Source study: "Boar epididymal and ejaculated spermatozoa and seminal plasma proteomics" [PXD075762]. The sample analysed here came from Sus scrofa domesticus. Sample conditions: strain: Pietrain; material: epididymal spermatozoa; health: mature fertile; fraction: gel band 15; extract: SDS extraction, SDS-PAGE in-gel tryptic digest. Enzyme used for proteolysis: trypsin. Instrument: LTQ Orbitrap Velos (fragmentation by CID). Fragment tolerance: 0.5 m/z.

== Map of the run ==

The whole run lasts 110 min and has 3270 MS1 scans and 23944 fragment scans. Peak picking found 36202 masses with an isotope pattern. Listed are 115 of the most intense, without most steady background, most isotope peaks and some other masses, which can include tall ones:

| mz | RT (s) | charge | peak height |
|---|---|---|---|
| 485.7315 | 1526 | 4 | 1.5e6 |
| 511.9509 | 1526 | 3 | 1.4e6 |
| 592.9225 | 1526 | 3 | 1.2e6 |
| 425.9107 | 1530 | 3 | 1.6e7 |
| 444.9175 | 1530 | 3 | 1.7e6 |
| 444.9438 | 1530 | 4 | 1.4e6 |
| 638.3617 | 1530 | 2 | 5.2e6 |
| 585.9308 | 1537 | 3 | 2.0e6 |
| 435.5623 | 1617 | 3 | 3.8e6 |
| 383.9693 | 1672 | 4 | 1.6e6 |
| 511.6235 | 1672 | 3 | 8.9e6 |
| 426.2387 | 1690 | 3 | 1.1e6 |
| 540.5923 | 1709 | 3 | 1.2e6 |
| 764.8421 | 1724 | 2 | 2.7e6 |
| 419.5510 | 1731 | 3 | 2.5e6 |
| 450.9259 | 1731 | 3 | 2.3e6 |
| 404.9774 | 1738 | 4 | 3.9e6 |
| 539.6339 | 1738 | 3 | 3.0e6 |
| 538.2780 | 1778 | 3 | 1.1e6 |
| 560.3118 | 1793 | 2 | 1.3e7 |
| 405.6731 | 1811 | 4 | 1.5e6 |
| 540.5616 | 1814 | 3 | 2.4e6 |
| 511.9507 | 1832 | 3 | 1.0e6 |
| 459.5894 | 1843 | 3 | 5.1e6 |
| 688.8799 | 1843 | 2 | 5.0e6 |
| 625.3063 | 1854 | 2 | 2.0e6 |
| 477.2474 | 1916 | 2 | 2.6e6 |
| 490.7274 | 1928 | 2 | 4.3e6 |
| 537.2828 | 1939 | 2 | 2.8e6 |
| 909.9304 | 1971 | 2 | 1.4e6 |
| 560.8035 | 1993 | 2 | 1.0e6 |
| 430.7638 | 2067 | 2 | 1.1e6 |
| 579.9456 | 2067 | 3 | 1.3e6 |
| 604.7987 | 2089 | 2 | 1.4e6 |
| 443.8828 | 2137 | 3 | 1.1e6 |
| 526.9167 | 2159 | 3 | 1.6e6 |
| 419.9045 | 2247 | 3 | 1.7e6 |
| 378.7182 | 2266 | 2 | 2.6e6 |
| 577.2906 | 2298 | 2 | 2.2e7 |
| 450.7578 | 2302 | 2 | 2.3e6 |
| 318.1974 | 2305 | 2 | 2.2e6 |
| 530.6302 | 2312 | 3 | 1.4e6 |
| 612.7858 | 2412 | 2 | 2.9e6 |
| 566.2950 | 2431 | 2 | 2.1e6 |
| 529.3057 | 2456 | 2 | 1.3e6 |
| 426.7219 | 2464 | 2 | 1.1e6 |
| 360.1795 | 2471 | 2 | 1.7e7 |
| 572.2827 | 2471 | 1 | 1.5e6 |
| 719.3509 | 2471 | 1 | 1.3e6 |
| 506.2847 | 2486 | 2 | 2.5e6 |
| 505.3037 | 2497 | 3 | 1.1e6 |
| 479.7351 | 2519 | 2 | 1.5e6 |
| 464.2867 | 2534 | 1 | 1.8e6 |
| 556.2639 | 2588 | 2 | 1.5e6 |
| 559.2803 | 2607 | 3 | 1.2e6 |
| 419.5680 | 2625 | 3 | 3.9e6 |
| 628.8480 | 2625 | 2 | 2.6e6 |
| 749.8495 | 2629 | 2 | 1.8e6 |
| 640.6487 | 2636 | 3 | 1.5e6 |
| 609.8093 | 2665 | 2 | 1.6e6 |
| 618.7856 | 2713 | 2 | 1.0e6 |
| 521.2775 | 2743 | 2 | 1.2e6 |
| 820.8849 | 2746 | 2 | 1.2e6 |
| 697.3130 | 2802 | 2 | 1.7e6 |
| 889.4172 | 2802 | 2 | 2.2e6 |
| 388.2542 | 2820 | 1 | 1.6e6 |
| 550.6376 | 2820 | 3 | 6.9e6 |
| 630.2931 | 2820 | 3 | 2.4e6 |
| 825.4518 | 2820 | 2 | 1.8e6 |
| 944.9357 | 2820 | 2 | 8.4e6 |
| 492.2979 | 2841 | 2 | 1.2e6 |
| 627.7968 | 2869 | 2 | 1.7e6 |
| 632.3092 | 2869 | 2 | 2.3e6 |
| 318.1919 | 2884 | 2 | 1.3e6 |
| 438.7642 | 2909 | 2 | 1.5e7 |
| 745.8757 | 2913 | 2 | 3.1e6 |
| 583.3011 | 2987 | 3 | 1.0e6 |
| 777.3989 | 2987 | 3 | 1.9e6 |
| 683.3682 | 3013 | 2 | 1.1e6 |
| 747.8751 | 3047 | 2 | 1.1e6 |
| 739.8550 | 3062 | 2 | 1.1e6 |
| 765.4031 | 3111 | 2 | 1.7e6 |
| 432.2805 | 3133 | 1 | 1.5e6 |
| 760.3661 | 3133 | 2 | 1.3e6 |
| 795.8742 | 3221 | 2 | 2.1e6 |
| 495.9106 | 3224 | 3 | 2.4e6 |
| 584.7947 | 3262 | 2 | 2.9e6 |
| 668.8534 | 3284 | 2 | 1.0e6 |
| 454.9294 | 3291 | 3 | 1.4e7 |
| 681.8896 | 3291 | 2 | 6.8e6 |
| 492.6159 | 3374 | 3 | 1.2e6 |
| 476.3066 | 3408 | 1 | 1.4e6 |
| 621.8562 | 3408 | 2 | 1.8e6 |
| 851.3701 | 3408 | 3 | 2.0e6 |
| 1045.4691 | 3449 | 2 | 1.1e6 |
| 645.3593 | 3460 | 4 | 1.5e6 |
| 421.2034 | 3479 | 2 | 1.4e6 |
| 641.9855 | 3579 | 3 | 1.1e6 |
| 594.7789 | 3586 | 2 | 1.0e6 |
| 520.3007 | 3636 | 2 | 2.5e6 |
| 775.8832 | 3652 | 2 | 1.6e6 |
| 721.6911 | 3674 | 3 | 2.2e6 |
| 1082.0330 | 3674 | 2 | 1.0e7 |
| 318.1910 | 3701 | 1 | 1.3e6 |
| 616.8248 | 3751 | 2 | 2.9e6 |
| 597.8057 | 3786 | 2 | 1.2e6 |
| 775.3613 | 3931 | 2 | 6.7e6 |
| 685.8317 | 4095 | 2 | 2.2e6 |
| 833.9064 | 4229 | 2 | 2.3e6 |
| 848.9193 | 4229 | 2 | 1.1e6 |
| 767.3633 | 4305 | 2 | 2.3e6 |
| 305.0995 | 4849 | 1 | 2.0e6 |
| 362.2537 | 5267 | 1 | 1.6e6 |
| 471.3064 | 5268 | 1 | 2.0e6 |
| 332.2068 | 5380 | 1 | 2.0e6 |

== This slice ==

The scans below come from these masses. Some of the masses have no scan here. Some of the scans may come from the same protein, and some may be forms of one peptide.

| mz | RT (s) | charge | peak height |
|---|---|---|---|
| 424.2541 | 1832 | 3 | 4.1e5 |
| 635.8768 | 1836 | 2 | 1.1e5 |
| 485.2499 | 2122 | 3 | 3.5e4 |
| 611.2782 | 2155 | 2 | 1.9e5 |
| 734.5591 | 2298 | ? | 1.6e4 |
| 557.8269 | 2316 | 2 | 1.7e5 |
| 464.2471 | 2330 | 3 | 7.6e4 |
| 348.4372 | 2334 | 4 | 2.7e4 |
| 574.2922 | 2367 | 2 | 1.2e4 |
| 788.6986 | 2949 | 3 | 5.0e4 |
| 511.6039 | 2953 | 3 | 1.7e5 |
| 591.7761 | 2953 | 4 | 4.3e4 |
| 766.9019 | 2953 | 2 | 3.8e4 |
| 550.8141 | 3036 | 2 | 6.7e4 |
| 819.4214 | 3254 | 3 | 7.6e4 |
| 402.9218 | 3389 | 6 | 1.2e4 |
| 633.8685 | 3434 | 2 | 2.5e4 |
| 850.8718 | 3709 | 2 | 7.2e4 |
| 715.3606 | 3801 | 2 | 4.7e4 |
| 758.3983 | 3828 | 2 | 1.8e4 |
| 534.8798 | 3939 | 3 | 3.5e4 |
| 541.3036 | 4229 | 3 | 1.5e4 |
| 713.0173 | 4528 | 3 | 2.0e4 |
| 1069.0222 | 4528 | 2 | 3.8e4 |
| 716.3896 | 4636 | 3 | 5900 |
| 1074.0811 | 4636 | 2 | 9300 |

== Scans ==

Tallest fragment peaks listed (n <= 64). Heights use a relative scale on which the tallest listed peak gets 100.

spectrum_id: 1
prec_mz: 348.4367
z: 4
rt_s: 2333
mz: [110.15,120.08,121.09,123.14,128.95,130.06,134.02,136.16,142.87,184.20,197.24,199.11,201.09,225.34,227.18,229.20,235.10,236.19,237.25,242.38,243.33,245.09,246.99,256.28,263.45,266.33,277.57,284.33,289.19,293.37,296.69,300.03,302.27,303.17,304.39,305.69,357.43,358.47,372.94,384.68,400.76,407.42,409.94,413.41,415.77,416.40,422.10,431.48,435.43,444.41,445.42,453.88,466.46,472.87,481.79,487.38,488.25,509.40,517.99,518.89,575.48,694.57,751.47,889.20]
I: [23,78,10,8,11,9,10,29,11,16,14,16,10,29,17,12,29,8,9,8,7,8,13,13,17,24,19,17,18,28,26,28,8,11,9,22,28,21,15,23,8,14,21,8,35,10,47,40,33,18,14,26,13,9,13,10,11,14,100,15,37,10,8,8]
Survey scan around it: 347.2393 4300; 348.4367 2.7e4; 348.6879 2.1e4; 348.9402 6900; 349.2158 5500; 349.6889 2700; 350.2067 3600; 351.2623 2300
Annotation: 284.33 (y2) | 444.41 (y7(2+)) | 517.99 (y8(2+)) | 575.48 (y9(2+)) | 242.38 (b2) | 413.41 (y3-18) | 415.77 (y6(2+) or b10(3+)) | 431.48 (b7(2+) or y3) | 110.15 (immonium H) | 120.08 (immonium F) | 136.16 (immonium Y)
Assignment: KLDFGHYVFHK [firm]
From: CFAP97 domain containing 1 (A0A8D1CGG7)

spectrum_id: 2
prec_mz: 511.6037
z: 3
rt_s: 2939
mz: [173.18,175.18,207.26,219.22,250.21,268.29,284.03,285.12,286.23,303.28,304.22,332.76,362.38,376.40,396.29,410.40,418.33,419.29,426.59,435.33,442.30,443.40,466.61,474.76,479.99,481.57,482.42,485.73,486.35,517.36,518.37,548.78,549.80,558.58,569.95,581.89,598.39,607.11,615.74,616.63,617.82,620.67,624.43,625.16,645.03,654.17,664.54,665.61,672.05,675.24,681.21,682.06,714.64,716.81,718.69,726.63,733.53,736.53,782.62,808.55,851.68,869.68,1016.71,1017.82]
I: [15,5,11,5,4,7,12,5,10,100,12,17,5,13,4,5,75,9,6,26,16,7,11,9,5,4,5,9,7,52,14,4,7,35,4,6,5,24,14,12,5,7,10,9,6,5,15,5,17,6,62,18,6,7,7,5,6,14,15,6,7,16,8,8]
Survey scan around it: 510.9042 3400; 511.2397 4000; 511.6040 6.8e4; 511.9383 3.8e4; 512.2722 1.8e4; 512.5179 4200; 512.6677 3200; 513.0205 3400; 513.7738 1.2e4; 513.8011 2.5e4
Annotation: 175.18 (y1) | 303.28 (y2) | 418.33 (y3) | 517.36 (y4) | 664.54 (y5) | 332.76 (y5(2+)) | 376.40 (y6(2+)) | 808.55 (y7) | 624.43 (y10(2+)) | 681.21 (y11(2+)) | 173.18 (b2) | 286.23 (b3) | 442.30 (b4) | 782.62 (b7) | 869.68 (b8) | 435.33 (b8(2+)) | 1016.71 (b9) | 558.58 (b10(2+)) | 268.29 (b3-18) | 607.11 (b11-18(2+)) | 419.29 (y3+i) | 443.40 (b4+i) | 518.37 (y4+i) | 665.61 (y5+i)
Assignment: ATIRPWGSFVDQR [firm]
From: PRA1 family protein (RABAC1, A0A8D0NU06)

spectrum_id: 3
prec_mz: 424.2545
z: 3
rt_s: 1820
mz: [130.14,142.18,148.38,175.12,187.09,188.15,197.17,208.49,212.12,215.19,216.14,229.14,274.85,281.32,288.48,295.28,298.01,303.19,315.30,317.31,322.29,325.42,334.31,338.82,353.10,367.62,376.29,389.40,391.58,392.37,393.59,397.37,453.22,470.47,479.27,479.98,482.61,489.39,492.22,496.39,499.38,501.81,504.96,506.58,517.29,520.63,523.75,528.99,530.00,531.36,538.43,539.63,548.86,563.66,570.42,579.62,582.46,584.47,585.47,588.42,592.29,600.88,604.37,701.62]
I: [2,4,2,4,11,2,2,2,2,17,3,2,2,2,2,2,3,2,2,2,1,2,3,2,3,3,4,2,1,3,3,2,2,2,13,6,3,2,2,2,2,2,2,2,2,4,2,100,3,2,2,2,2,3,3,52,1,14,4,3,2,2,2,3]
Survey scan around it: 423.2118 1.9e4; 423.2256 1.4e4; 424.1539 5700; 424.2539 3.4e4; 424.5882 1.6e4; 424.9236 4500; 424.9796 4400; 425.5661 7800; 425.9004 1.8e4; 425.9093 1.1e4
Annotation: 175.12 (y1) | 303.19 (y2) | 479.27 (y8(2+)) | 528.99 (y9(2+)) | 579.62 (y10(2+)) | 215.19 (b2) | 187.09 (a2)
Assignment: ITVENQGILKR [firm]
From: CFAP97 domain containing 1 (A0A8D1CGG7)

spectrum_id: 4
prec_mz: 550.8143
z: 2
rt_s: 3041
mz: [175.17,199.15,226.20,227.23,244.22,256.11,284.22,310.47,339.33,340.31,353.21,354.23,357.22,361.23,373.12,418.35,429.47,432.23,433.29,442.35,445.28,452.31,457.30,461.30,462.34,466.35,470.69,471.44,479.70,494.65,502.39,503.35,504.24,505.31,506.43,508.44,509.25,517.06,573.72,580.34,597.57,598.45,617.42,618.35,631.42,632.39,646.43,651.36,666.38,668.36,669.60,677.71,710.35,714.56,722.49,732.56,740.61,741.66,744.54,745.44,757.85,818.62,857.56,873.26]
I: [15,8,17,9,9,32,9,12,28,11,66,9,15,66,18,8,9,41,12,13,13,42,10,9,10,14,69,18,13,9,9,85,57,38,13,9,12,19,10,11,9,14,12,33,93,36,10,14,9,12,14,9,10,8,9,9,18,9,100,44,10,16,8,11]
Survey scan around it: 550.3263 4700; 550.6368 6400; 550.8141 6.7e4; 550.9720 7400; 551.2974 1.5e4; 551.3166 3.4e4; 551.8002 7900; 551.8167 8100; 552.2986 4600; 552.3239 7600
Annotation: 175.17 (y1) | 361.23 (y2) | 432.23 (y3) | 503.35 (y4) | 631.42 (y5) | 744.54 (y6) | 857.56 (y7) | 429.47 (y7(2+)) | 244.22 (b3) | 357.22 (b4) | 598.45 (b6) | 669.60 (b7) | 740.61 (b8) | 226.20 (b3-18) | 339.33 (b4-18) | 452.31 (b5-18) | 580.34 (b6-18) | 651.36 (b7-18) | 722.49 (b8-18) | 433.29 (y3+i) | 632.39 (y5+i) | 741.66 (b8+i) | 745.44 (y6+i)
Assignment: AATIIQAAWR [firm]
From: IQ domain-containing protein N (A0A8D0XMN2)

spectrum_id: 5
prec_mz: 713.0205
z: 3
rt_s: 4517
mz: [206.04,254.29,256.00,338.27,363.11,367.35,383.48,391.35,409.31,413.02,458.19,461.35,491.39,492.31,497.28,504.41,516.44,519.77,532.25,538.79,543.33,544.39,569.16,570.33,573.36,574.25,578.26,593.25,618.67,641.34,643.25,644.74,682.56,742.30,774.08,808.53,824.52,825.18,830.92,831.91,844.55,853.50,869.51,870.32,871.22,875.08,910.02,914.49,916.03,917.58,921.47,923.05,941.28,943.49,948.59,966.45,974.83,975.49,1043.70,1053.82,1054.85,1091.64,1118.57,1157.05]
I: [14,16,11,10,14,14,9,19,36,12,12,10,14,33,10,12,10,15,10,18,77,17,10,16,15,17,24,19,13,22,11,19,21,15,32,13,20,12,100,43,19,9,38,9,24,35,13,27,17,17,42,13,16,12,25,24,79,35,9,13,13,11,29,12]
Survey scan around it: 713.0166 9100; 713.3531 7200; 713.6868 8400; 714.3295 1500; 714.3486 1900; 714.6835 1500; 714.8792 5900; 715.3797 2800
Annotation: 824.52 (y7) | 413.02 (y7(2+)) | 921.47 (y8) | 774.08 (y13(2+)) | 830.92 (y14(2+)) | 917.58 (y16(2+)) | 974.83 (y17(2+)) | 391.35 (b3) | 869.51 (b7) | 409.31 (y3-17) | 573.36 (b5-18) | 574.25 (b5-17) | 461.35 (y8(2+) or b4-17) | 870.32 (b7+i)
Assignment: (ac)-M(ox)NSSLDYLAYPVIVSNHR [good]
From: CFAP97 domain containing 1 (A0A8D1CGG7)

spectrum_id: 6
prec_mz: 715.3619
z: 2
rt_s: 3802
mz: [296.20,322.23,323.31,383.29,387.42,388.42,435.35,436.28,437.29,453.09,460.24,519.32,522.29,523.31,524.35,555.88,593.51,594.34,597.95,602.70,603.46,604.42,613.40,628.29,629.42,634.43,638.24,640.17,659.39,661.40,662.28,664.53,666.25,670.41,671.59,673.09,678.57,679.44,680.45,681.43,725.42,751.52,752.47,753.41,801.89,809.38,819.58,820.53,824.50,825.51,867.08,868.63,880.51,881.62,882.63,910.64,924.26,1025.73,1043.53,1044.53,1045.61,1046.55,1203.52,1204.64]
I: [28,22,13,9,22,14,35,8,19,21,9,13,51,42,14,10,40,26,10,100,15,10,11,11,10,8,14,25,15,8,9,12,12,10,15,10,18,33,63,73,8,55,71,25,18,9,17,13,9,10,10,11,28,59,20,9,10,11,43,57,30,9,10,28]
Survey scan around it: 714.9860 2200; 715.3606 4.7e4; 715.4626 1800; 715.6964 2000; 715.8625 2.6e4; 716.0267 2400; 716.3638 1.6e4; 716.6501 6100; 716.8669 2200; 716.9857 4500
Annotation: 322.23 (y2) | 435.35 (y3) | 593.51 (y5) | 680.45 (y6) | 751.52 (y7) | 880.51 (y8) | 1043.53 (y9) | 1203.52 (y10) | 602.70 (y10(2+)) | 387.42 (b3) | 679.44 (b5) | 661.40 (b5-18) | 522.29 (y4 or y9(2+)) | 436.28 (y3+i)
Assignment: LLC(cam)YEASASLFR [firm]
From: LY6/PLAUR domain containing 4 (LYPD4, D3K5J4)

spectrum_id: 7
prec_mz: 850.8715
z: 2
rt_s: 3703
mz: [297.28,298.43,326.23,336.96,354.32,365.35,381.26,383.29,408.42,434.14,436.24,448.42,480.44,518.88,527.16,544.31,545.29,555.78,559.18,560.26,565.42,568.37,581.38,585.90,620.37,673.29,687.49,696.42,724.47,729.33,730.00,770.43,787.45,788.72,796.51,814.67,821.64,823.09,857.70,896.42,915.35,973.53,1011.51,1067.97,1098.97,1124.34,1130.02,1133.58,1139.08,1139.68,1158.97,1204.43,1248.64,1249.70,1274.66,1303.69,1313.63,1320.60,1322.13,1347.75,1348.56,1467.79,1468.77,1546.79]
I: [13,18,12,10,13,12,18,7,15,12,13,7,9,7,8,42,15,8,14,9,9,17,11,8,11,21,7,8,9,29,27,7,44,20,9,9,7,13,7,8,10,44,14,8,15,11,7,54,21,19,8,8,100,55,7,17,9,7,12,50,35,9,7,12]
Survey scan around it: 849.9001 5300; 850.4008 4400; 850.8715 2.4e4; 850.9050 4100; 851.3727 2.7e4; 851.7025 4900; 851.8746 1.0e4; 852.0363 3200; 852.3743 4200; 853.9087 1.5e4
Annotation: 381.26 (y3) | 544.31 (y4) | 673.29 (y5) | 787.45 (y6) | 973.53 (y7) | 1133.58 (y8) | 1248.64 (y9) | 1347.75 (y10) | 1546.79 (y12) | 354.32 (b4) | 568.37 (b6) | 1320.60 (b11) | 1467.79 (b12) | 770.43 (y6-17) | 436.24 (b5-17) | 896.42 (b8-18) | 1011.51 (b9-17) | 326.23 (a4) | 545.29 (y4+i) | 1249.70 (y9+i) | 1348.56 (y10+i) | 1468.77 (b12+i)
Assignment: GPAQVDC(cam)WNEYFSK [firm]
From: CFAP97 domain containing 1 (A0A8D1CGG7)

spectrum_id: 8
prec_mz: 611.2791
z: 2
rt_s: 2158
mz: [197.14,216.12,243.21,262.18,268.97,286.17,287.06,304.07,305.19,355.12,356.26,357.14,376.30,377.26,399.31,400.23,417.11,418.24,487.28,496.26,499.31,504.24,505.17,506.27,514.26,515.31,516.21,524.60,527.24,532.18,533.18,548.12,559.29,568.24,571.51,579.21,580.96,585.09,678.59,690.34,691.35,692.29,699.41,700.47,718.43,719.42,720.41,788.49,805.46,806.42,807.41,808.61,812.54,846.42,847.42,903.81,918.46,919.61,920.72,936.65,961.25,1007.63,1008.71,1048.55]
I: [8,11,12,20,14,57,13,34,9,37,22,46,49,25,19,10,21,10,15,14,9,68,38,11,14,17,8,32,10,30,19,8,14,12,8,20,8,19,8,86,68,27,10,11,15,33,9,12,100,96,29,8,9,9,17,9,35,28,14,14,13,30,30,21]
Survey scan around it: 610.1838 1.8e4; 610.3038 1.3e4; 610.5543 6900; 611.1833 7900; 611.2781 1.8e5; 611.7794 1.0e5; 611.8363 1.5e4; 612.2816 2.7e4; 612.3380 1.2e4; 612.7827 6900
Annotation: 262.18 (y2) | 376.30 (y3) | 504.24 (y4) | 690.34 (y5) | 805.46 (y6) | 918.46 (y7) | 524.60 (y8(2+)) | 304.07 (b3) | 417.11 (b4) | 532.18 (b5) | 718.43 (b6) | 846.42 (b7) | 487.28 (y4-17) | 286.17 (b3-18) | 514.26 (b5-18)
Assignment: SSELDWQNSR [firm]
From: CFAP97 domain containing 1 (A0A8D1CGG7)

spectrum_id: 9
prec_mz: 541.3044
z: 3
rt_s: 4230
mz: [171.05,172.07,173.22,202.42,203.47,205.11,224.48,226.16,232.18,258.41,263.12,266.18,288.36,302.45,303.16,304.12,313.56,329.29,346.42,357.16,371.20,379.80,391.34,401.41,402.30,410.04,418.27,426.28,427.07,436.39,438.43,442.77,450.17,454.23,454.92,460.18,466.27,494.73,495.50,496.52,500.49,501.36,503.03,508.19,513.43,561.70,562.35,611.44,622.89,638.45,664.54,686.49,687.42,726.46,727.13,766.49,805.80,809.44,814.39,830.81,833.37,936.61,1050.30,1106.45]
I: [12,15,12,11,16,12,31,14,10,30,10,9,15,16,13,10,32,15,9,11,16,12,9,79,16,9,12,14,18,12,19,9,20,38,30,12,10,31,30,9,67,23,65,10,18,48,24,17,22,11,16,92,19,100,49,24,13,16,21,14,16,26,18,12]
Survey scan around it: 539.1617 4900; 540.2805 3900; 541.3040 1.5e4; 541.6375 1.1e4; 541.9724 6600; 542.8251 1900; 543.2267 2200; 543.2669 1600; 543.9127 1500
Annotation: 288.36 (y2) | 401.41 (y3) | 500.49 (y4) | 686.49 (y5) | 726.46 (y11(2+)) | 936.61 (b8) | 561.70 (b9(2+)) | 611.44 (b10(2+)) | 402.30 (y3+i) | 501.36 (y4+i) | 687.42 (y5+i)
Assignment: AVSLHNWQWVLLR [firm]
From: LY6/PLAUR domain containing 4 (LYPD4, D3K5J4)

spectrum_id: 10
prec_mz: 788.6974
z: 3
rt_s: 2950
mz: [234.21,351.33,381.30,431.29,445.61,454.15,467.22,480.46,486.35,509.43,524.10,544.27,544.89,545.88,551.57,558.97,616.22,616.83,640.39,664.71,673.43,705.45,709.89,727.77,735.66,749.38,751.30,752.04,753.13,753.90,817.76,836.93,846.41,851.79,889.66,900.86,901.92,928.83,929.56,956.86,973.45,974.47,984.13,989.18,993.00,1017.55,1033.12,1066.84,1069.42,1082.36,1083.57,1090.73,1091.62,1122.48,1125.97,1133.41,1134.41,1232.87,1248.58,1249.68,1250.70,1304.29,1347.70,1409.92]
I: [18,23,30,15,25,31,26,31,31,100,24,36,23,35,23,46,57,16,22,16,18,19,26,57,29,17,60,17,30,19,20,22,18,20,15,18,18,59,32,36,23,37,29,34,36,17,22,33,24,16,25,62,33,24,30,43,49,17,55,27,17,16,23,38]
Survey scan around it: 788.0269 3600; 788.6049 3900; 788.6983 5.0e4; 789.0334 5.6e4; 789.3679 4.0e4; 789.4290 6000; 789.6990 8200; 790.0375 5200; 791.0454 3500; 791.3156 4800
Compared with scan 7, the neutral mass is about 663.34 Da heavier. Recurring here: scan 7's y3, y4, y5, y7, y8, y9 and y10. Moved by the same mass: that scan's b4 to 1017.55 (b10 here).
Annotation: 234.21 (y2) | 381.30 (y3) | 544.27 (y4) | 673.43 (y5) | 973.45 (y7) | 1133.41 (y8) | 1248.58 (y9) | 1347.70 (y10) | 928.83 (y15(2+)) | 1033.12 (y17(2+)) | 1090.73 (y18(2+)) | 727.77 (y18(3+)) | 1125.97 (y19(2+)) | 751.30 (y19(3+)) | 889.66 (b9) | 445.61 (b9(2+)) | 1017.55 (b10) | 509.43 (b10(2+)) | 558.97 (b11(2+)) | 616.22 (b12(2+)) | 846.41 (b15(2+)) | 1249.68 (y9+i)
Assignment: IADAHRGPAQVDC(cam)WNEYFSK [firm]
From: CFAP97 domain containing 1 (A0A8D1CGG7)

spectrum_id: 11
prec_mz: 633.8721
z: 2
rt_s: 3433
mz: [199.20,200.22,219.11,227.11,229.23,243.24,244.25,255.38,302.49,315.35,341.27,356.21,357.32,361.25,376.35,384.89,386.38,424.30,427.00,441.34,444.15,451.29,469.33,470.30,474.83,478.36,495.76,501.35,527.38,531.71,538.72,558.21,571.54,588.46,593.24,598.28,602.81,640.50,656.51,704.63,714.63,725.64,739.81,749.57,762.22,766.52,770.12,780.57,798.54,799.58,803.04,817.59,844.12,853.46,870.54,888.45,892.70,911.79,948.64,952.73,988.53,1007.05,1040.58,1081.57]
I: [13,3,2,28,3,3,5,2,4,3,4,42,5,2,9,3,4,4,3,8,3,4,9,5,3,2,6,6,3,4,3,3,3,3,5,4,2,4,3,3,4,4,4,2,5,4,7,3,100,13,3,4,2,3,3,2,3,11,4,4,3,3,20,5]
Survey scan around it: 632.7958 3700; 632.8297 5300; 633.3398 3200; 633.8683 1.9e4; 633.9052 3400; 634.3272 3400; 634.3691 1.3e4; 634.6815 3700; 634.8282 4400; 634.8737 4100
Annotation: 244.25 (y2) | 315.35 (y3) | 501.35 (y5) | 798.54 (y8) | 1040.58 (y10) | 356.21 (b3) | 469.33 (b4) | 766.52 (b7) | 780.57 (y8-18) | 451.29 (b4-18) | 199.20 (a2) | 441.34 (a4) | 227.11 (b2 or y2-17) | 357.32 (b3+i) | 799.58 (y8+i)
Assignment: LIEIPLSGEAPK [good]
From: Leucine zipper and EF-hand containing transmembrane protein 2 (LETM2, A0A4X1VVD3)

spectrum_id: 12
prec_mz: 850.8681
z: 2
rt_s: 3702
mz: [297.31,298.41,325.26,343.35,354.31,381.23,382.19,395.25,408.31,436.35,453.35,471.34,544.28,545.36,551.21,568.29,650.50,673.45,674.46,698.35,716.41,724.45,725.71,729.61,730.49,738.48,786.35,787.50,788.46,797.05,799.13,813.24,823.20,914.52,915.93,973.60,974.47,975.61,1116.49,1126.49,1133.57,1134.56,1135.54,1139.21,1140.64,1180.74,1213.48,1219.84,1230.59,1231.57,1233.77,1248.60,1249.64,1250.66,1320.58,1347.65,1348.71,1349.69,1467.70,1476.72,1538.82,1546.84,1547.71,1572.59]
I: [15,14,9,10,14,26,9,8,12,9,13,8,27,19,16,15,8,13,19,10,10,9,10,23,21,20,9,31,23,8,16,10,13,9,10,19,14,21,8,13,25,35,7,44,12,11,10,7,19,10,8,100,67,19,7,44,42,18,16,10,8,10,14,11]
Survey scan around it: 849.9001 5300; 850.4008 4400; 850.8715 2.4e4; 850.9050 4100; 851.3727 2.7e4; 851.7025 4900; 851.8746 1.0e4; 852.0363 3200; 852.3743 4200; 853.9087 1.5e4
Same precursor as scan 7 and at about the same time. Recurring here: scan 7's y4, y5, y6, y7, y8, y9, y10 and y12.
Annotation: 381.23 (y3) | 544.28 (y4) | 673.45 (y5) | 787.50 (y6) | 973.60 (y7) | 1133.57 (y8) | 1248.60 (y9) | 1347.65 (y10) | 674.46 (y10(2+)) | 738.48 (y11(2+)) | 1546.84 (y12) | 354.31 (b4) | 453.35 (b5) | 568.29 (b6) | 914.52 (b8) | 1320.58 (b11) | 1467.70 (b12) | 1116.49 (y8-17) | 1230.59 (y9-18) | 436.35 (b5-17) | 551.21 (b6-17) | 1140.64 (b10-17) | 382.19 (y3+i) | 974.47 (y7+i) | 1231.57 (y9-18+i) | 1249.64 (y9+i) | 1348.71 (y10+i)
Assignment: GPAQVDC(cam)WNEYFSK [firm]
From: CFAP97 domain containing 1 (A0A8D1CGG7)

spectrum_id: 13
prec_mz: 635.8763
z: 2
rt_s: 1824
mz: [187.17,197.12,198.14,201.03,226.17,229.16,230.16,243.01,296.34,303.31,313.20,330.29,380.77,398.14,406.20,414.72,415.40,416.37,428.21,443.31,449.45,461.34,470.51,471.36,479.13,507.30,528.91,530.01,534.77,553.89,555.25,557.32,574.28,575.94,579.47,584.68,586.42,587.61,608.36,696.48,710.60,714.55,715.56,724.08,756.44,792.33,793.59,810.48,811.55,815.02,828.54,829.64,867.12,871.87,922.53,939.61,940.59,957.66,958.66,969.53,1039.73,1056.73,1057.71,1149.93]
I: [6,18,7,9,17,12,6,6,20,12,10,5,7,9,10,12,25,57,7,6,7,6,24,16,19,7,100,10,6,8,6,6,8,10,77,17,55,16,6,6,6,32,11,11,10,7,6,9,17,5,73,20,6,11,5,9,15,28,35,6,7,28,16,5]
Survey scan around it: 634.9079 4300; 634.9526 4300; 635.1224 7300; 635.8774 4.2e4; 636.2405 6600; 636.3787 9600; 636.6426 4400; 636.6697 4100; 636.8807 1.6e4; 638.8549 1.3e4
Same neutral mass as scan 3, in a different charge state and at about the same time. The peaks in common include scan 3's y2, y9(2+) and y10(2+).
Annotation: 303.31 (y2) | 416.37 (y3) | 586.42 (y5) | 714.55 (y6) | 828.54 (y7) | 957.66 (y8) | 1056.73 (y9) | 528.91 (y9(2+)) | 579.47 (y10(2+)) | 443.31 (b4) | 557.32 (b5) | 696.48 (y6-18) | 811.55 (y7-17) | 939.61 (y8-18) | 470.51 (y8-18(2+)) | 1039.73 (y9-17) | 197.12 (b2-18) | 296.34 (b3-18) | 187.17 (a2) | 940.59 (y8-17 or a9) | 587.61 (y5+i) | 715.56 (y6+i) | 829.64 (y7+i) | 1057.71 (y9+i)
Assignment: ITVENQGILKR [firm]
From: CFAP97 domain containing 1 (A0A8D1CGG7)

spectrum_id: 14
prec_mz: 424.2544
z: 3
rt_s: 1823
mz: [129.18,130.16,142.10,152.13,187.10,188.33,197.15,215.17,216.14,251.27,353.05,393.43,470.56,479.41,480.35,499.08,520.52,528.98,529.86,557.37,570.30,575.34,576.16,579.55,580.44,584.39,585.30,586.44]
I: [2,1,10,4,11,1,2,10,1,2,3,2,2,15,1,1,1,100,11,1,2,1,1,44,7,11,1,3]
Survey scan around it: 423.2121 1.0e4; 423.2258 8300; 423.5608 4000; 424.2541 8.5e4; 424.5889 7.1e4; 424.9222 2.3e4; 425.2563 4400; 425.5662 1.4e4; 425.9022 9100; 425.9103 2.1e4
The same precursor as scan 3 and at about the same time. Recurring here: that scan's b2, y8(2+), y9(2+) and y10(2+).
Annotation: 152.13 (y2(2+)) | 586.44 (y5) | 479.41 (y8(2+)) | 528.98 (y9(2+)) | 353.05 (y9(3+)) | 579.55 (y10(2+)) | 215.17 (b2) | 557.37 (b5) | 187.10 (a2)
Assignment: ITVENQGILKR [firm]
From: CFAP97 domain containing 1 (A0A8D1CGG7)

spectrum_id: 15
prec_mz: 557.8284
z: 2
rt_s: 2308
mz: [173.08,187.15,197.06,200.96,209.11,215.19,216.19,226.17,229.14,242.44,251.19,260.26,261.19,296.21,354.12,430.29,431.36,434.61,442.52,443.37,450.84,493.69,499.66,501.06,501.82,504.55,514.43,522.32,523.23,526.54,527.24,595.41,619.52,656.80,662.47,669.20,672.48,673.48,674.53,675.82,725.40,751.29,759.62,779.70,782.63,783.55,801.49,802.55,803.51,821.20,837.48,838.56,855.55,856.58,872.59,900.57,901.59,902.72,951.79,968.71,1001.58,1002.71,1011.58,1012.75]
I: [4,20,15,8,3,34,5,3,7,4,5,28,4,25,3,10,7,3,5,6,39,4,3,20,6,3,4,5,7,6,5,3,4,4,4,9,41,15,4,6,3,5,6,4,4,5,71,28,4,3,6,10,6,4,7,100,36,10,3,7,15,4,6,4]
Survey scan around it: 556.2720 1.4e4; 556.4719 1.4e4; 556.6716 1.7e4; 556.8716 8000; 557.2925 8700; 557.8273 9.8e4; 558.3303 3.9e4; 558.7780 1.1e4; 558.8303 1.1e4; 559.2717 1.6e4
Relative to scan 13, this peptide measures about 156.10 Da lighter. Shared peaks include that scan's b4. Moved by the same mass: that scan's y3 to 260.26 (y2 here), y5 to 430.29 (y4 here), y7 to 672.48 (y6 here), y8 to 801.49 (y7 here), y9 to 900.57 (y8 here).
Annotation: 260.26 (y2) | 430.29 (y4) | 672.48 (y6) | 801.49 (y7) | 900.57 (y8) | 450.84 (y8(2+)) | 1001.58 (y9) | 215.19 (b2) | 443.37 (b4) | 855.55 (b8) | 968.71 (b9) | 783.55 (y7-18) | 197.06 (b2-18) | 296.21 (b3-18) | 725.40 (b7-17) | 837.48 (b8-18) | 838.56 (b8-17) | 187.15 (a2) | 673.48 (y6+i) | 802.55 (y7+i) | 901.59 (y8+i) | 1002.71 (y9+i)
Assignment: ITVENQGILK [firm]
From: CFAP97 domain containing 1 (A0A8D1CGG7)

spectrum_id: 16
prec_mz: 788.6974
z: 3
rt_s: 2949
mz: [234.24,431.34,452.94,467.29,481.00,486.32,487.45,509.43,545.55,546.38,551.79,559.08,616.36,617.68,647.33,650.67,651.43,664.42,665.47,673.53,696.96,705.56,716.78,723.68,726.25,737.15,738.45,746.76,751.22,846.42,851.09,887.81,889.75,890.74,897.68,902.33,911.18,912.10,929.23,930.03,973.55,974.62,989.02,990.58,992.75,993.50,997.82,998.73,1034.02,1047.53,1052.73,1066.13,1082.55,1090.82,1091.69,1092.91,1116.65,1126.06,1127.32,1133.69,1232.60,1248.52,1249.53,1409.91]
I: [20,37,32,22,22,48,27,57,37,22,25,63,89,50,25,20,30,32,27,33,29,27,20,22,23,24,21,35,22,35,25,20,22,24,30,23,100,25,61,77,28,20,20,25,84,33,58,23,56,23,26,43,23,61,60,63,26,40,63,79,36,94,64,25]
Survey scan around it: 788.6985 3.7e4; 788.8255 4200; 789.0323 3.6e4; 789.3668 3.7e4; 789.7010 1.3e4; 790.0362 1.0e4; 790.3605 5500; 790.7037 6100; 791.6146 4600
The same precursor as scan 10 and at about the same time. Shared peaks include that scan's y5, y7, y8, y9, y15(2+), y18(2+), y19(2+) and y19(3+).
Annotation: 234.24 (y2) | 673.53 (y5) | 973.55 (y7) | 1133.69 (y8) | 1248.52 (y9) | 738.45 (y11(2+)) | 851.09 (y14(2+)) | 929.23 (y15(2+)) | 997.82 (y16(2+)) | 1090.82 (y18(2+)) | 1126.06 (y19(2+)) | 751.22 (y19(3+)) | 664.42 (b6) | 509.43 (b10(2+)) | 1116.65 (b11) | 559.08 (b11(2+)) | 616.36 (b12(2+)) | 846.42 (b15(2+)) | 911.18 (b16(2+)) | 992.75 (b17(2+)) | 1066.13 (b18(2+)) | 647.33 (b6-17) | 974.62 (y7+i) | 1249.53 (y9+i)
Assignment: IADAHRGPAQVDC(cam)WNEYFSK [firm]
From: CFAP97 domain containing 1 (A0A8D1CGG7)

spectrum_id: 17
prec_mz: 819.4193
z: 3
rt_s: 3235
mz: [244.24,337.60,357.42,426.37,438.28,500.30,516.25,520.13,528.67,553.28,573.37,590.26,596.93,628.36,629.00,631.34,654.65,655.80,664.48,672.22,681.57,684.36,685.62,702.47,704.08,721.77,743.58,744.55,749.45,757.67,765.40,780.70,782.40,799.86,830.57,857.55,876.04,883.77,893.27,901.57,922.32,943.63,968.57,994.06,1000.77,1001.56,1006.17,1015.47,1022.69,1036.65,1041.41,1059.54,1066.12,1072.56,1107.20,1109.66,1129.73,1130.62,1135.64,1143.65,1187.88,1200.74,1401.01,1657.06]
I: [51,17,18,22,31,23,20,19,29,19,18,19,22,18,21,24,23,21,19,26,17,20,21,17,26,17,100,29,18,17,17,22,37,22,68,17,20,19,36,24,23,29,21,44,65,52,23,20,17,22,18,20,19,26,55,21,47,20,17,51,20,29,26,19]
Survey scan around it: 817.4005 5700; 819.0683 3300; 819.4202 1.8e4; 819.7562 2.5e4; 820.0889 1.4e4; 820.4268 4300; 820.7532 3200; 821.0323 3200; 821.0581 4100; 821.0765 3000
Annotation: 244.24 (y2) | 357.42 (y3) | 743.58 (y7) | 830.57 (y8) | 943.63 (y9) | 1000.77 (y10) | 1129.73 (y11) | 1200.74 (y12) | 1072.56 (y20(2+)) | 629.00 (b11(2+)) | 664.48 (b12(2+)) | 757.67 (b14(2+)) | 857.55 (b16(2+)) | 893.27 (b17(2+)) | 994.06 (b19(2+)) | 1107.20 (b21(2+)) | 1109.66 (b10-18) | 744.55 (y7+i) | 1130.62 (y11+i)
Assignment: (ac)-AAEKDQQKDAEAEGLSATTLLPK [firm]
From: PRA1 family protein (RABAC1, A0A8D0NU06)

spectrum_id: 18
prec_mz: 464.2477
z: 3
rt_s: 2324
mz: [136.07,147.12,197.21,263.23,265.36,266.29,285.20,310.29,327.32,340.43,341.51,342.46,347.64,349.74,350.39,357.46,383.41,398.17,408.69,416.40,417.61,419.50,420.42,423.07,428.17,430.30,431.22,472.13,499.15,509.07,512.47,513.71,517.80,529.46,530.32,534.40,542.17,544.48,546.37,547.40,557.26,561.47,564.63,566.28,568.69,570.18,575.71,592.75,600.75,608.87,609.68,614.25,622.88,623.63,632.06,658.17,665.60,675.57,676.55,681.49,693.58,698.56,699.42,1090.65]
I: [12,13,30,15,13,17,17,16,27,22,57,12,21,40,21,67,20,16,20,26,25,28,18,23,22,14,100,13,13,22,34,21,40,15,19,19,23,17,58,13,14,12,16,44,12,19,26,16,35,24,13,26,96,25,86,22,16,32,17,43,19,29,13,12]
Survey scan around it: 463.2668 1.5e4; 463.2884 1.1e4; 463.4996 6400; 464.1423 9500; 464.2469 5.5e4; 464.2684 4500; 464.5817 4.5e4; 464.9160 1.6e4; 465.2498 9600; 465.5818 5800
Annotation: 147.12 (y1) | 530.32 (y4) | 693.58 (y5) | 347.64 (y5(2+)) | 517.80 (y8(2+)) | 575.71 (y9(2+)) | 632.06 (y10(2+)) | 357.46 (b3) | 561.47 (b5) | 698.56 (b6) | 349.74 (b6(2+)) | 622.88 (b10(2+)) | 512.47 (y4-18) | 472.13 (b8-18(2+)) | 431.22 (y3 or b7(2+)) | 136.07 (immonium Y) | 699.42 (b6+i)
Assignment: KLDFGHYVFHK [firm]
From: CFAP97 domain containing 1 (A0A8D1CGG7)

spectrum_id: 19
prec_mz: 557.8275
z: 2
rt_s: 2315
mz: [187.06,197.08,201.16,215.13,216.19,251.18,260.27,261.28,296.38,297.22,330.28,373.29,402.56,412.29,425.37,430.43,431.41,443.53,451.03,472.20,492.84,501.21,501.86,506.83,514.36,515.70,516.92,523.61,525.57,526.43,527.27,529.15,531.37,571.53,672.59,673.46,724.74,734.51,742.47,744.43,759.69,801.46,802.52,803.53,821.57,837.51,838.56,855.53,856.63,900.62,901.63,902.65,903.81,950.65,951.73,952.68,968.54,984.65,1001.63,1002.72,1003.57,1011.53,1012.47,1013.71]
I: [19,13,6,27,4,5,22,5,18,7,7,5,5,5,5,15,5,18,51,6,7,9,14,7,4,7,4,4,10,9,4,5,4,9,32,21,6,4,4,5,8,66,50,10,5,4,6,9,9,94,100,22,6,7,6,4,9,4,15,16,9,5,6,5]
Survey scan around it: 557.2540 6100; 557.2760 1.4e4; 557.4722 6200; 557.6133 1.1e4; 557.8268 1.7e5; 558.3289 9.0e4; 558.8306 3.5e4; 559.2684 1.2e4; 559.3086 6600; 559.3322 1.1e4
Same precursor as scan 15 and at about the same time. Shared peaks include that scan's b9, y2, y4, y6, y7, y8, y8(2+) and y9.
Annotation: 260.27 (y2) | 373.29 (y3) | 430.43 (y4) | 672.59 (y6) | 801.46 (y7) | 900.62 (y8) | 451.03 (y8(2+)) | 1001.63 (y9) | 501.21 (y9(2+)) | 215.13 (b2) | 443.53 (b4) | 742.47 (b7) | 855.53 (b8) | 968.54 (b9) | 412.29 (y4-18) | 984.65 (y9-17) | 197.08 (b2-18) | 296.38 (b3-18) | 425.37 (b4-18) | 837.51 (b8-18) | 838.56 (b8-17) | 950.65 (b9-18) | 187.06 (a2) | 431.41 (y4+i)
Assignment: ITVENQGILK [firm]
From: CFAP97 domain containing 1 (A0A8D1CGG7)

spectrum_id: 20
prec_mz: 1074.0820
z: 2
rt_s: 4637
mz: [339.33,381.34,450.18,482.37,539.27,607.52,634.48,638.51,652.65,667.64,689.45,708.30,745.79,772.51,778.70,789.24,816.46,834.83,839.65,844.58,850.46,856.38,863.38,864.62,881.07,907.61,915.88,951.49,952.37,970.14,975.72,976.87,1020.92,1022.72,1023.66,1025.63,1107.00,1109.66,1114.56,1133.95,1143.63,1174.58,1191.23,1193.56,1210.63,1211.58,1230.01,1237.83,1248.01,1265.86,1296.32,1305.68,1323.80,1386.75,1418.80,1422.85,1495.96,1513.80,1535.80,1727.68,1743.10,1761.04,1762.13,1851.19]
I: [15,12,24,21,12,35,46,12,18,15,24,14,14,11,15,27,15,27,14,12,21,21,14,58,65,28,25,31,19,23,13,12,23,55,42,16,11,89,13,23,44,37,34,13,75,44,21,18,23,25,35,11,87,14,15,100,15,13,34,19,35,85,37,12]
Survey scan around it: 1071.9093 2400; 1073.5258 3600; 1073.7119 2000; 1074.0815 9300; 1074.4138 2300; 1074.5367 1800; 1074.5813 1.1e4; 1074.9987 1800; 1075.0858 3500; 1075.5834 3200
Annotation: 634.48 (y6) | 864.62 (y8) | 951.49 (y9) | 1022.72 (y10) | 1109.66 (y11) | 1210.63 (y12) | 1323.80 (y13) | 1422.85 (y14) | 1535.80 (y15) | 1761.04 (y17) | 881.07 (y17(2+)) | 1513.80 (b15) | 1305.68 (y13-18) | 1265.86 (b13-18) | 1495.96 (b15-18) | 952.37 (y9+i) | 1023.66 (y10+i) | 1211.58 (y12+i) | 1762.13 (y17+i)
Assignment: SVSIPQIVLTSASTETLTGSR [firm]
From: Uncharacterized protein (A0A8D1H4Y1)

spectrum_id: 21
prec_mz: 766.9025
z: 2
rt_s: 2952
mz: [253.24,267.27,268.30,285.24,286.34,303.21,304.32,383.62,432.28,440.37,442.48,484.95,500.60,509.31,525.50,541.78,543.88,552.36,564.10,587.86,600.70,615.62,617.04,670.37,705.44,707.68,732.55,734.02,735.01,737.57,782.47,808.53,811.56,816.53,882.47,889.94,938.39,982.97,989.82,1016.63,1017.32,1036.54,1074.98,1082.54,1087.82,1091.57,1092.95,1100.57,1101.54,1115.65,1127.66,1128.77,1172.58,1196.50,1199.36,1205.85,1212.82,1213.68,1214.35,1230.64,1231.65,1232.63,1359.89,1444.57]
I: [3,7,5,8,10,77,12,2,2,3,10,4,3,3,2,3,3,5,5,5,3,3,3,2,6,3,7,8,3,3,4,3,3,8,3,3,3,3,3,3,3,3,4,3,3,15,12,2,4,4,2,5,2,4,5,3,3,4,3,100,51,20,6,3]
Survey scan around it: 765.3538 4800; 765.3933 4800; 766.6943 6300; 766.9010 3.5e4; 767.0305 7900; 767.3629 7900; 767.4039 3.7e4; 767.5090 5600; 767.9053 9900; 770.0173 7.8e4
The same neutral mass as scan 2, in a different charge state and at about the same time. Shared peaks include scan 2's b3, b4, b7, b9, y2 and y7.
Annotation: 303.21 (y2) | 808.53 (y7) | 1091.57 (y9) | 286.34 (b3) | 442.48 (b4) | 782.47 (b7) | 1016.63 (b9) | 1115.65 (b10) | 1230.64 (b11) | 285.24 (y2-18) | 1213.68 (b11-17) | 1231.65 (b11+i)
Assignment: ATIRPWGSFVDQR [firm]
From: PRA1 family protein (RABAC1, A0A8D0NU06)

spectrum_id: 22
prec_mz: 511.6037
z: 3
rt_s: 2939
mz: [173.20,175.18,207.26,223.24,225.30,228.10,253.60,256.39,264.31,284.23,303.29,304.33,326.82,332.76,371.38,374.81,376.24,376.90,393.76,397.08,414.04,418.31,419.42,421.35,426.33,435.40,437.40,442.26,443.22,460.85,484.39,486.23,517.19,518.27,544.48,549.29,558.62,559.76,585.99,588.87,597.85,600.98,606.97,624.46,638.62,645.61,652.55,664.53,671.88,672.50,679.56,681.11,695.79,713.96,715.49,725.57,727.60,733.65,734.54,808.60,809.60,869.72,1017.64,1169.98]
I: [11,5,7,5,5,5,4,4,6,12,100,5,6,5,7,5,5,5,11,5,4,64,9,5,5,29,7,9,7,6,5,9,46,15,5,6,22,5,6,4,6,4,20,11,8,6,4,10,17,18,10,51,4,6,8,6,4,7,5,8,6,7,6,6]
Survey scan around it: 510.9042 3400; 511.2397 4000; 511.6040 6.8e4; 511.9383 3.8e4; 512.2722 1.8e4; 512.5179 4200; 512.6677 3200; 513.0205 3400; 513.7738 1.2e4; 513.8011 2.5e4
Same precursor as scan 2 and at about the same time. The peaks in common include that scan's y2, y3, y4, y5, y6(2+), y7, y10(2+) and y11(2+).
Annotation: 175.18 (y1) | 303.29 (y2) | 418.31 (y3) | 517.19 (y4) | 664.53 (y5) | 376.24 (y6(2+)) | 808.60 (y7) | 624.46 (y10(2+)) | 681.11 (y11(2+)) | 173.20 (b2) | 442.26 (b4) | 725.57 (b6) | 869.72 (b8) | 435.40 (b8(2+)) | 558.62 (b10(2+)) | 606.97 (b11-18(2+)) | 419.42 (y3+i) | 518.27 (y4+i) | 809.60 (y7+i)
Assignment: ATIRPWGSFVDQR [firm]
From: PRA1 family protein (RABAC1, A0A8D0NU06)

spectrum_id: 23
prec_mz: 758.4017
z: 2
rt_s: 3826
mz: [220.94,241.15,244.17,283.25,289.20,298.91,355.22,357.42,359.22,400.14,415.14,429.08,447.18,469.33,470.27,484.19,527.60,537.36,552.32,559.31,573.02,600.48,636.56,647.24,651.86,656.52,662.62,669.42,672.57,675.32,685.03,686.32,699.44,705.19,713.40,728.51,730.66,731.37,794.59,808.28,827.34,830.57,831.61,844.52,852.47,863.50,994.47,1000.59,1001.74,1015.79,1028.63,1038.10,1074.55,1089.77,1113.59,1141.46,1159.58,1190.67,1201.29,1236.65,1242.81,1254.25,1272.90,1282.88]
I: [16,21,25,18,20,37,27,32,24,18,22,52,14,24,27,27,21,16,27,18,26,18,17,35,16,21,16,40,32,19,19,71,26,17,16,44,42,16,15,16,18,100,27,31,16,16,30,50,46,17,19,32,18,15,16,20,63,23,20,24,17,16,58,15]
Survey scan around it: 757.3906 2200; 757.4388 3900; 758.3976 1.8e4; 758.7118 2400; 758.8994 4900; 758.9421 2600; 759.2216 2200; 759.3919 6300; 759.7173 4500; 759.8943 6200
Compared with scan 17, the neutral mass is about 940.45 Da lighter. The peaks in common include that scan's y2, y3, y8 and y10.
Annotation: 244.17 (y2) | 357.42 (y3) | 470.27 (y4) | 672.57 (y6) | 830.57 (y8) | 1000.59 (y10) | 573.02 (b6) | 686.32 (b7) | 844.52 (b9) | 1159.58 (b12) | 1272.90 (b13) | 1141.46 (b12-18) | 359.22 (a4) | 831.61 (y8+i)
Assignment: DAEAEGLSATTLLPK [firm]
From: PRA1 family protein (RABAC1, A0A8D0NU06)

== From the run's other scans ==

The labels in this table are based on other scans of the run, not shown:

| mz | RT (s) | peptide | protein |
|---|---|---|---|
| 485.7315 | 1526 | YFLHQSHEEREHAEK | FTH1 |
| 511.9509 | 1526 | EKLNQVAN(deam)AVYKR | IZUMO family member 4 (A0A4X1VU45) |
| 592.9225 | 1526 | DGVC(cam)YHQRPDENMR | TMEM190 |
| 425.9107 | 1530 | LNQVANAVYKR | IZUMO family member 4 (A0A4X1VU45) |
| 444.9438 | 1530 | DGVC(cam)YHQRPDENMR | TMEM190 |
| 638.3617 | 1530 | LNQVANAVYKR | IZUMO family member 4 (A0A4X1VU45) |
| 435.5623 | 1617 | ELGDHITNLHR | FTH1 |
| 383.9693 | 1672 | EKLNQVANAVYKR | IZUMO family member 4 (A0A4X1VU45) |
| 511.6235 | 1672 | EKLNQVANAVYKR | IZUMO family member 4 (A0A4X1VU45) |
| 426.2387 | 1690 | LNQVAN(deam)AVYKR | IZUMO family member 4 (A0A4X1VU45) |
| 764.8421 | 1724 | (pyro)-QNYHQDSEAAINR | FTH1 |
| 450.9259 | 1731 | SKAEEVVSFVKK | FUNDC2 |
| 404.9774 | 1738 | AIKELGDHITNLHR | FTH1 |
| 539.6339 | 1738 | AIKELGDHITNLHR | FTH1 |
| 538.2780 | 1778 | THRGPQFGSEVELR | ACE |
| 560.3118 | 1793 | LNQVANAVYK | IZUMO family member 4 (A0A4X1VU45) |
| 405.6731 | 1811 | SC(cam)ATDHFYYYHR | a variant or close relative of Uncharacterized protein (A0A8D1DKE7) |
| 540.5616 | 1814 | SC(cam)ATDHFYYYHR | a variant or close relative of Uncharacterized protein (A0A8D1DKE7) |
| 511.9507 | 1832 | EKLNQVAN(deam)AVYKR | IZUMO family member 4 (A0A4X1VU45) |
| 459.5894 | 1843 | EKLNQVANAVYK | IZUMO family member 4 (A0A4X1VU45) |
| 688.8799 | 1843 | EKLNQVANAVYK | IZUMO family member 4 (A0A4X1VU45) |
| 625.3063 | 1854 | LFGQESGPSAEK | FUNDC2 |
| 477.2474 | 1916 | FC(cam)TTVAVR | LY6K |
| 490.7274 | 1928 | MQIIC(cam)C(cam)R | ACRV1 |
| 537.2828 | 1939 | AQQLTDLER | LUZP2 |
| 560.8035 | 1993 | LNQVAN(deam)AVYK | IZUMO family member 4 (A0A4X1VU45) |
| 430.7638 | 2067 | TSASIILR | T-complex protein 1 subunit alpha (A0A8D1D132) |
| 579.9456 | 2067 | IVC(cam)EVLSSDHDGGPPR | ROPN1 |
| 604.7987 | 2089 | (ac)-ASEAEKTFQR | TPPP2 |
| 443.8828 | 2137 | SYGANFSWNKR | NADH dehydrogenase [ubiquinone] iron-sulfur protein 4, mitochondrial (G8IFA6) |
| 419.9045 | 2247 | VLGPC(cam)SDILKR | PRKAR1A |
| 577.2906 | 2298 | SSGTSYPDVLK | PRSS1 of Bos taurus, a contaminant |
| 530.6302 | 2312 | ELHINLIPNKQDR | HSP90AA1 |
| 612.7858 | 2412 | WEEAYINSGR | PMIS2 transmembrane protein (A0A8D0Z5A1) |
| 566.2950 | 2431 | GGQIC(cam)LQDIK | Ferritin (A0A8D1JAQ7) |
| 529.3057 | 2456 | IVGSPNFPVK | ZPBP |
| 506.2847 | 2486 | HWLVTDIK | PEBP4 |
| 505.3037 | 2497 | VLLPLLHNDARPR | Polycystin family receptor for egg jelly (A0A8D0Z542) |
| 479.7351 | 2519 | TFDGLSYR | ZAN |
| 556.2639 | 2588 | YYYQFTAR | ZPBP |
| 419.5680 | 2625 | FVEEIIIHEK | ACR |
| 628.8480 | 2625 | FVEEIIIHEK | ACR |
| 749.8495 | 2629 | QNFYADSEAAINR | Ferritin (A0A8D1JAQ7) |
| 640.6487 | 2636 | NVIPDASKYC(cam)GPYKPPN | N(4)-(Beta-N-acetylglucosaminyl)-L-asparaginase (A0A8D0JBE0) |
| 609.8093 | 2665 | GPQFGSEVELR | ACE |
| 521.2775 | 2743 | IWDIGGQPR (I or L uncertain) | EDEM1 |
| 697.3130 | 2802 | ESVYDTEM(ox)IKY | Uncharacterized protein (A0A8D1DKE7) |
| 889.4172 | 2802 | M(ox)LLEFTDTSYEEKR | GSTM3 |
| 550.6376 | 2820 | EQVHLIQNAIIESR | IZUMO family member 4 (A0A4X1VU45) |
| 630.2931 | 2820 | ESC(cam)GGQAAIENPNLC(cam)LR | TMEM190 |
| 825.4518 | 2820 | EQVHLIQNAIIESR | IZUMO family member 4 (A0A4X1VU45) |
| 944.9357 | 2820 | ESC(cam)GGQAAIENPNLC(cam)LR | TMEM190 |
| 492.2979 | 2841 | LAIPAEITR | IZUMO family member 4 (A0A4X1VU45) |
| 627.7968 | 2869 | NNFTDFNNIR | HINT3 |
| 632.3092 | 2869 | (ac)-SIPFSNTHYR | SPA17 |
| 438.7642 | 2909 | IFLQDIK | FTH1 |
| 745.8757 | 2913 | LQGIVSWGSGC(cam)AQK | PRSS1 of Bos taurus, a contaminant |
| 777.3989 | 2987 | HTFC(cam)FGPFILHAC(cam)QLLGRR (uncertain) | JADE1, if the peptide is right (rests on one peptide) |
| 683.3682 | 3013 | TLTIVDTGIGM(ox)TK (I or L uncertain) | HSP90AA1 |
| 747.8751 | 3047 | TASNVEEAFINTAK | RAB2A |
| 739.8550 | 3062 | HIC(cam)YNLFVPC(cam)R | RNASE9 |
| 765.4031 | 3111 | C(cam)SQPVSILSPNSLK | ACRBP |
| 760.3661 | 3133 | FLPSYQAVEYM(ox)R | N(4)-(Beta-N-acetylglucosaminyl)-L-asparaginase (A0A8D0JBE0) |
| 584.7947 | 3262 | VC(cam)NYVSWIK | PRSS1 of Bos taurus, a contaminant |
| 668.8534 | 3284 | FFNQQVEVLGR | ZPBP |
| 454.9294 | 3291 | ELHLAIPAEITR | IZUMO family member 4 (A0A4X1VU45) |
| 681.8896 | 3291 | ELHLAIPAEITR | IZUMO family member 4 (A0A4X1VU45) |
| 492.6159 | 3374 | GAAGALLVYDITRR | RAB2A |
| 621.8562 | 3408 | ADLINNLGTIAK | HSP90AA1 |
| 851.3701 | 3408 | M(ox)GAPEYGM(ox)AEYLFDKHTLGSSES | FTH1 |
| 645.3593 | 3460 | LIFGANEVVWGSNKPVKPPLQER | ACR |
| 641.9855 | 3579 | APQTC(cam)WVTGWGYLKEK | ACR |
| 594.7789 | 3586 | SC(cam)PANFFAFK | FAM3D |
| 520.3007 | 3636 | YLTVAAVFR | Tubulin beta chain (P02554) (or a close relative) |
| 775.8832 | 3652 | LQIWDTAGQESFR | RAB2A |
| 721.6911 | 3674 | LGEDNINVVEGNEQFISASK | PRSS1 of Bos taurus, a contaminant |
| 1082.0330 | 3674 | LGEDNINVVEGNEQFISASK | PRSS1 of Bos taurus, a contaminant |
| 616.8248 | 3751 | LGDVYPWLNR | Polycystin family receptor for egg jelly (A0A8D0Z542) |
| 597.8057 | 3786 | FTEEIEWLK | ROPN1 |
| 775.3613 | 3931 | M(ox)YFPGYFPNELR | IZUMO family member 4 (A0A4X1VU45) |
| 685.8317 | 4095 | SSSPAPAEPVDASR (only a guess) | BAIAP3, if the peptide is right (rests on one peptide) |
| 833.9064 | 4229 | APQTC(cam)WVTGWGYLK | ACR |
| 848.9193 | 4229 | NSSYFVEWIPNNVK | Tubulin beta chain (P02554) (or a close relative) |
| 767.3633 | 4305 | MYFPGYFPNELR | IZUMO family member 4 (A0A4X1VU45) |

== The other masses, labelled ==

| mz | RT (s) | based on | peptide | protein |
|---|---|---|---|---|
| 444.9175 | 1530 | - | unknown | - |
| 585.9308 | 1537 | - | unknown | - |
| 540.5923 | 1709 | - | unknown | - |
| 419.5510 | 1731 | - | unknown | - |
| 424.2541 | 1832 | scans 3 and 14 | ITVENQGILKR | CFAP97 domain containing 1 (A0A8D1CGG7) |
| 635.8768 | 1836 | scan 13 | ITVENQGILKR | CFAP97 domain containing 1 (A0A8D1CGG7) |
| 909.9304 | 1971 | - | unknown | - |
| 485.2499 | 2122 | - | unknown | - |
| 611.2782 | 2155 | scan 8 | SSELDWQNSR | CFAP97 domain containing 1 (A0A8D1CGG7) |
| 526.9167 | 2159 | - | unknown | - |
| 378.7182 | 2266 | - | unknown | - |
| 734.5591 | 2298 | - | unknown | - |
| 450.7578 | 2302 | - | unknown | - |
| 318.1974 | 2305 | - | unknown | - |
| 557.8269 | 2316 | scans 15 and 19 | ITVENQGILK | CFAP97 domain containing 1 (A0A8D1CGG7) |
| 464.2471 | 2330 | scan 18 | KLDFGHYVFHK | CFAP97 domain containing 1 (A0A8D1CGG7) |
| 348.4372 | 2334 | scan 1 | KLDFGHYVFHK | CFAP97 domain containing 1 (A0A8D1CGG7) |
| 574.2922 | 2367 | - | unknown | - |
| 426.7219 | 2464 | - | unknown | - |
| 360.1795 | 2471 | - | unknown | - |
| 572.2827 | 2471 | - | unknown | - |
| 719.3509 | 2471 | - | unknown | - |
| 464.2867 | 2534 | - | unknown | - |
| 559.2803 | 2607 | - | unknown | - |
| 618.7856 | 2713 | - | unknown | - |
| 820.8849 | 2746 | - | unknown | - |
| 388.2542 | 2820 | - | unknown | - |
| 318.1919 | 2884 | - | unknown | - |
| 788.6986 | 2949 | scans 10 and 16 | IADAHRGPAQVDC(cam)WNEYFSK | CFAP97 domain containing 1 (A0A8D1CGG7) |
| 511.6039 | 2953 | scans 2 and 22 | ATIRPWGSFVDQR | RABAC1 |
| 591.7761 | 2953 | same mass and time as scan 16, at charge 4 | IADAHRGPAQVDC(cam)WNEYFSK | CFAP97 domain containing 1 (A0A8D1CGG7) |
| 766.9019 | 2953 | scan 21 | ATIRPWGSFVDQR | RABAC1 |
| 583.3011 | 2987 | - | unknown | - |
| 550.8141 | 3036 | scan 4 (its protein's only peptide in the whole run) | AATIIQAAWR | IQ domain-containing protein N (A0A8D0XMN2) (rests on one peptide) |
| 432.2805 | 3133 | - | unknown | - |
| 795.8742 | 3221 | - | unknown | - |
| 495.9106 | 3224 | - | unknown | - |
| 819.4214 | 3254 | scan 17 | (ac)-AAEKDQQKDAEAEGLSATTLLPK | RABAC1 |
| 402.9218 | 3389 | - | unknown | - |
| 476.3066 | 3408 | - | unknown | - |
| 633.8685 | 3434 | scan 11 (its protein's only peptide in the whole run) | LIEIPLSGEAPK | LETM2 (rests on one peptide) |
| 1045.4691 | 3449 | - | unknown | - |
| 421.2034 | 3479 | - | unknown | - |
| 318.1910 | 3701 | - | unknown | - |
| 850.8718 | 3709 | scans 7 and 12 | GPAQVDC(cam)WNEYFSK | CFAP97 domain containing 1 (A0A8D1CGG7) |
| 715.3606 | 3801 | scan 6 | LLC(cam)YEASASLFR | LYPD4 |
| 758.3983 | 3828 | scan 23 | DAEAEGLSATTLLPK | RABAC1 |
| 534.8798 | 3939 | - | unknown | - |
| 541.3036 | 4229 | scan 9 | AVSLHNWQWVLLR | LYPD4 |
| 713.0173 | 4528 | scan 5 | (ac)-M(ox)NSSLDYLAYPVIVSNHR | CFAP97 domain containing 1 (A0A8D1CGG7) |
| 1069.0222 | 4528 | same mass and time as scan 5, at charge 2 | (ac)-M(ox)NSSLDYLAYPVIVSNHR | CFAP97 domain containing 1 (A0A8D1CGG7) |
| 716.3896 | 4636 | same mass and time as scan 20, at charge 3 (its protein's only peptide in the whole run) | SVSIPQIVLTSASTETLTGSR | Uncharacterized protein (A0A8D1H4Y1) (rests on one peptide) |
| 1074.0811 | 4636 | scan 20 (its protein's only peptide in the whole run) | SVSIPQIVLTSASTETLTGSR | Uncharacterized protein (A0A8D1H4Y1) (rests on one peptide) |
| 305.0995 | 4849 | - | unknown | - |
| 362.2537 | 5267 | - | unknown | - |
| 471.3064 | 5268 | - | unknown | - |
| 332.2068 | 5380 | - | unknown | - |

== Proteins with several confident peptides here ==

- Scans 1, 3, 5, 7, 8, 10, 12, 13, 14, 15, 16, 18 and 19: 7 peptides of CFAP97 domain containing 1 (A0A8D1CGG7). These scans cover residues 1-18, 26-36, 85-104, 118-128 and 140-149 of its 164 residues.
- Scans 2, 17, 21, 22 and 23: 3 peptides of PRA1 family protein (RABAC1, A0A8D0NU06). These scans cover residues 2-24 and 40-52 of its 203 residues.
- Scans 6 and 9: 2 peptides of LY6/PLAUR domain containing 4 (LYPD4, D3K5J4). These scans cover residues 27-51 of its 246 residues.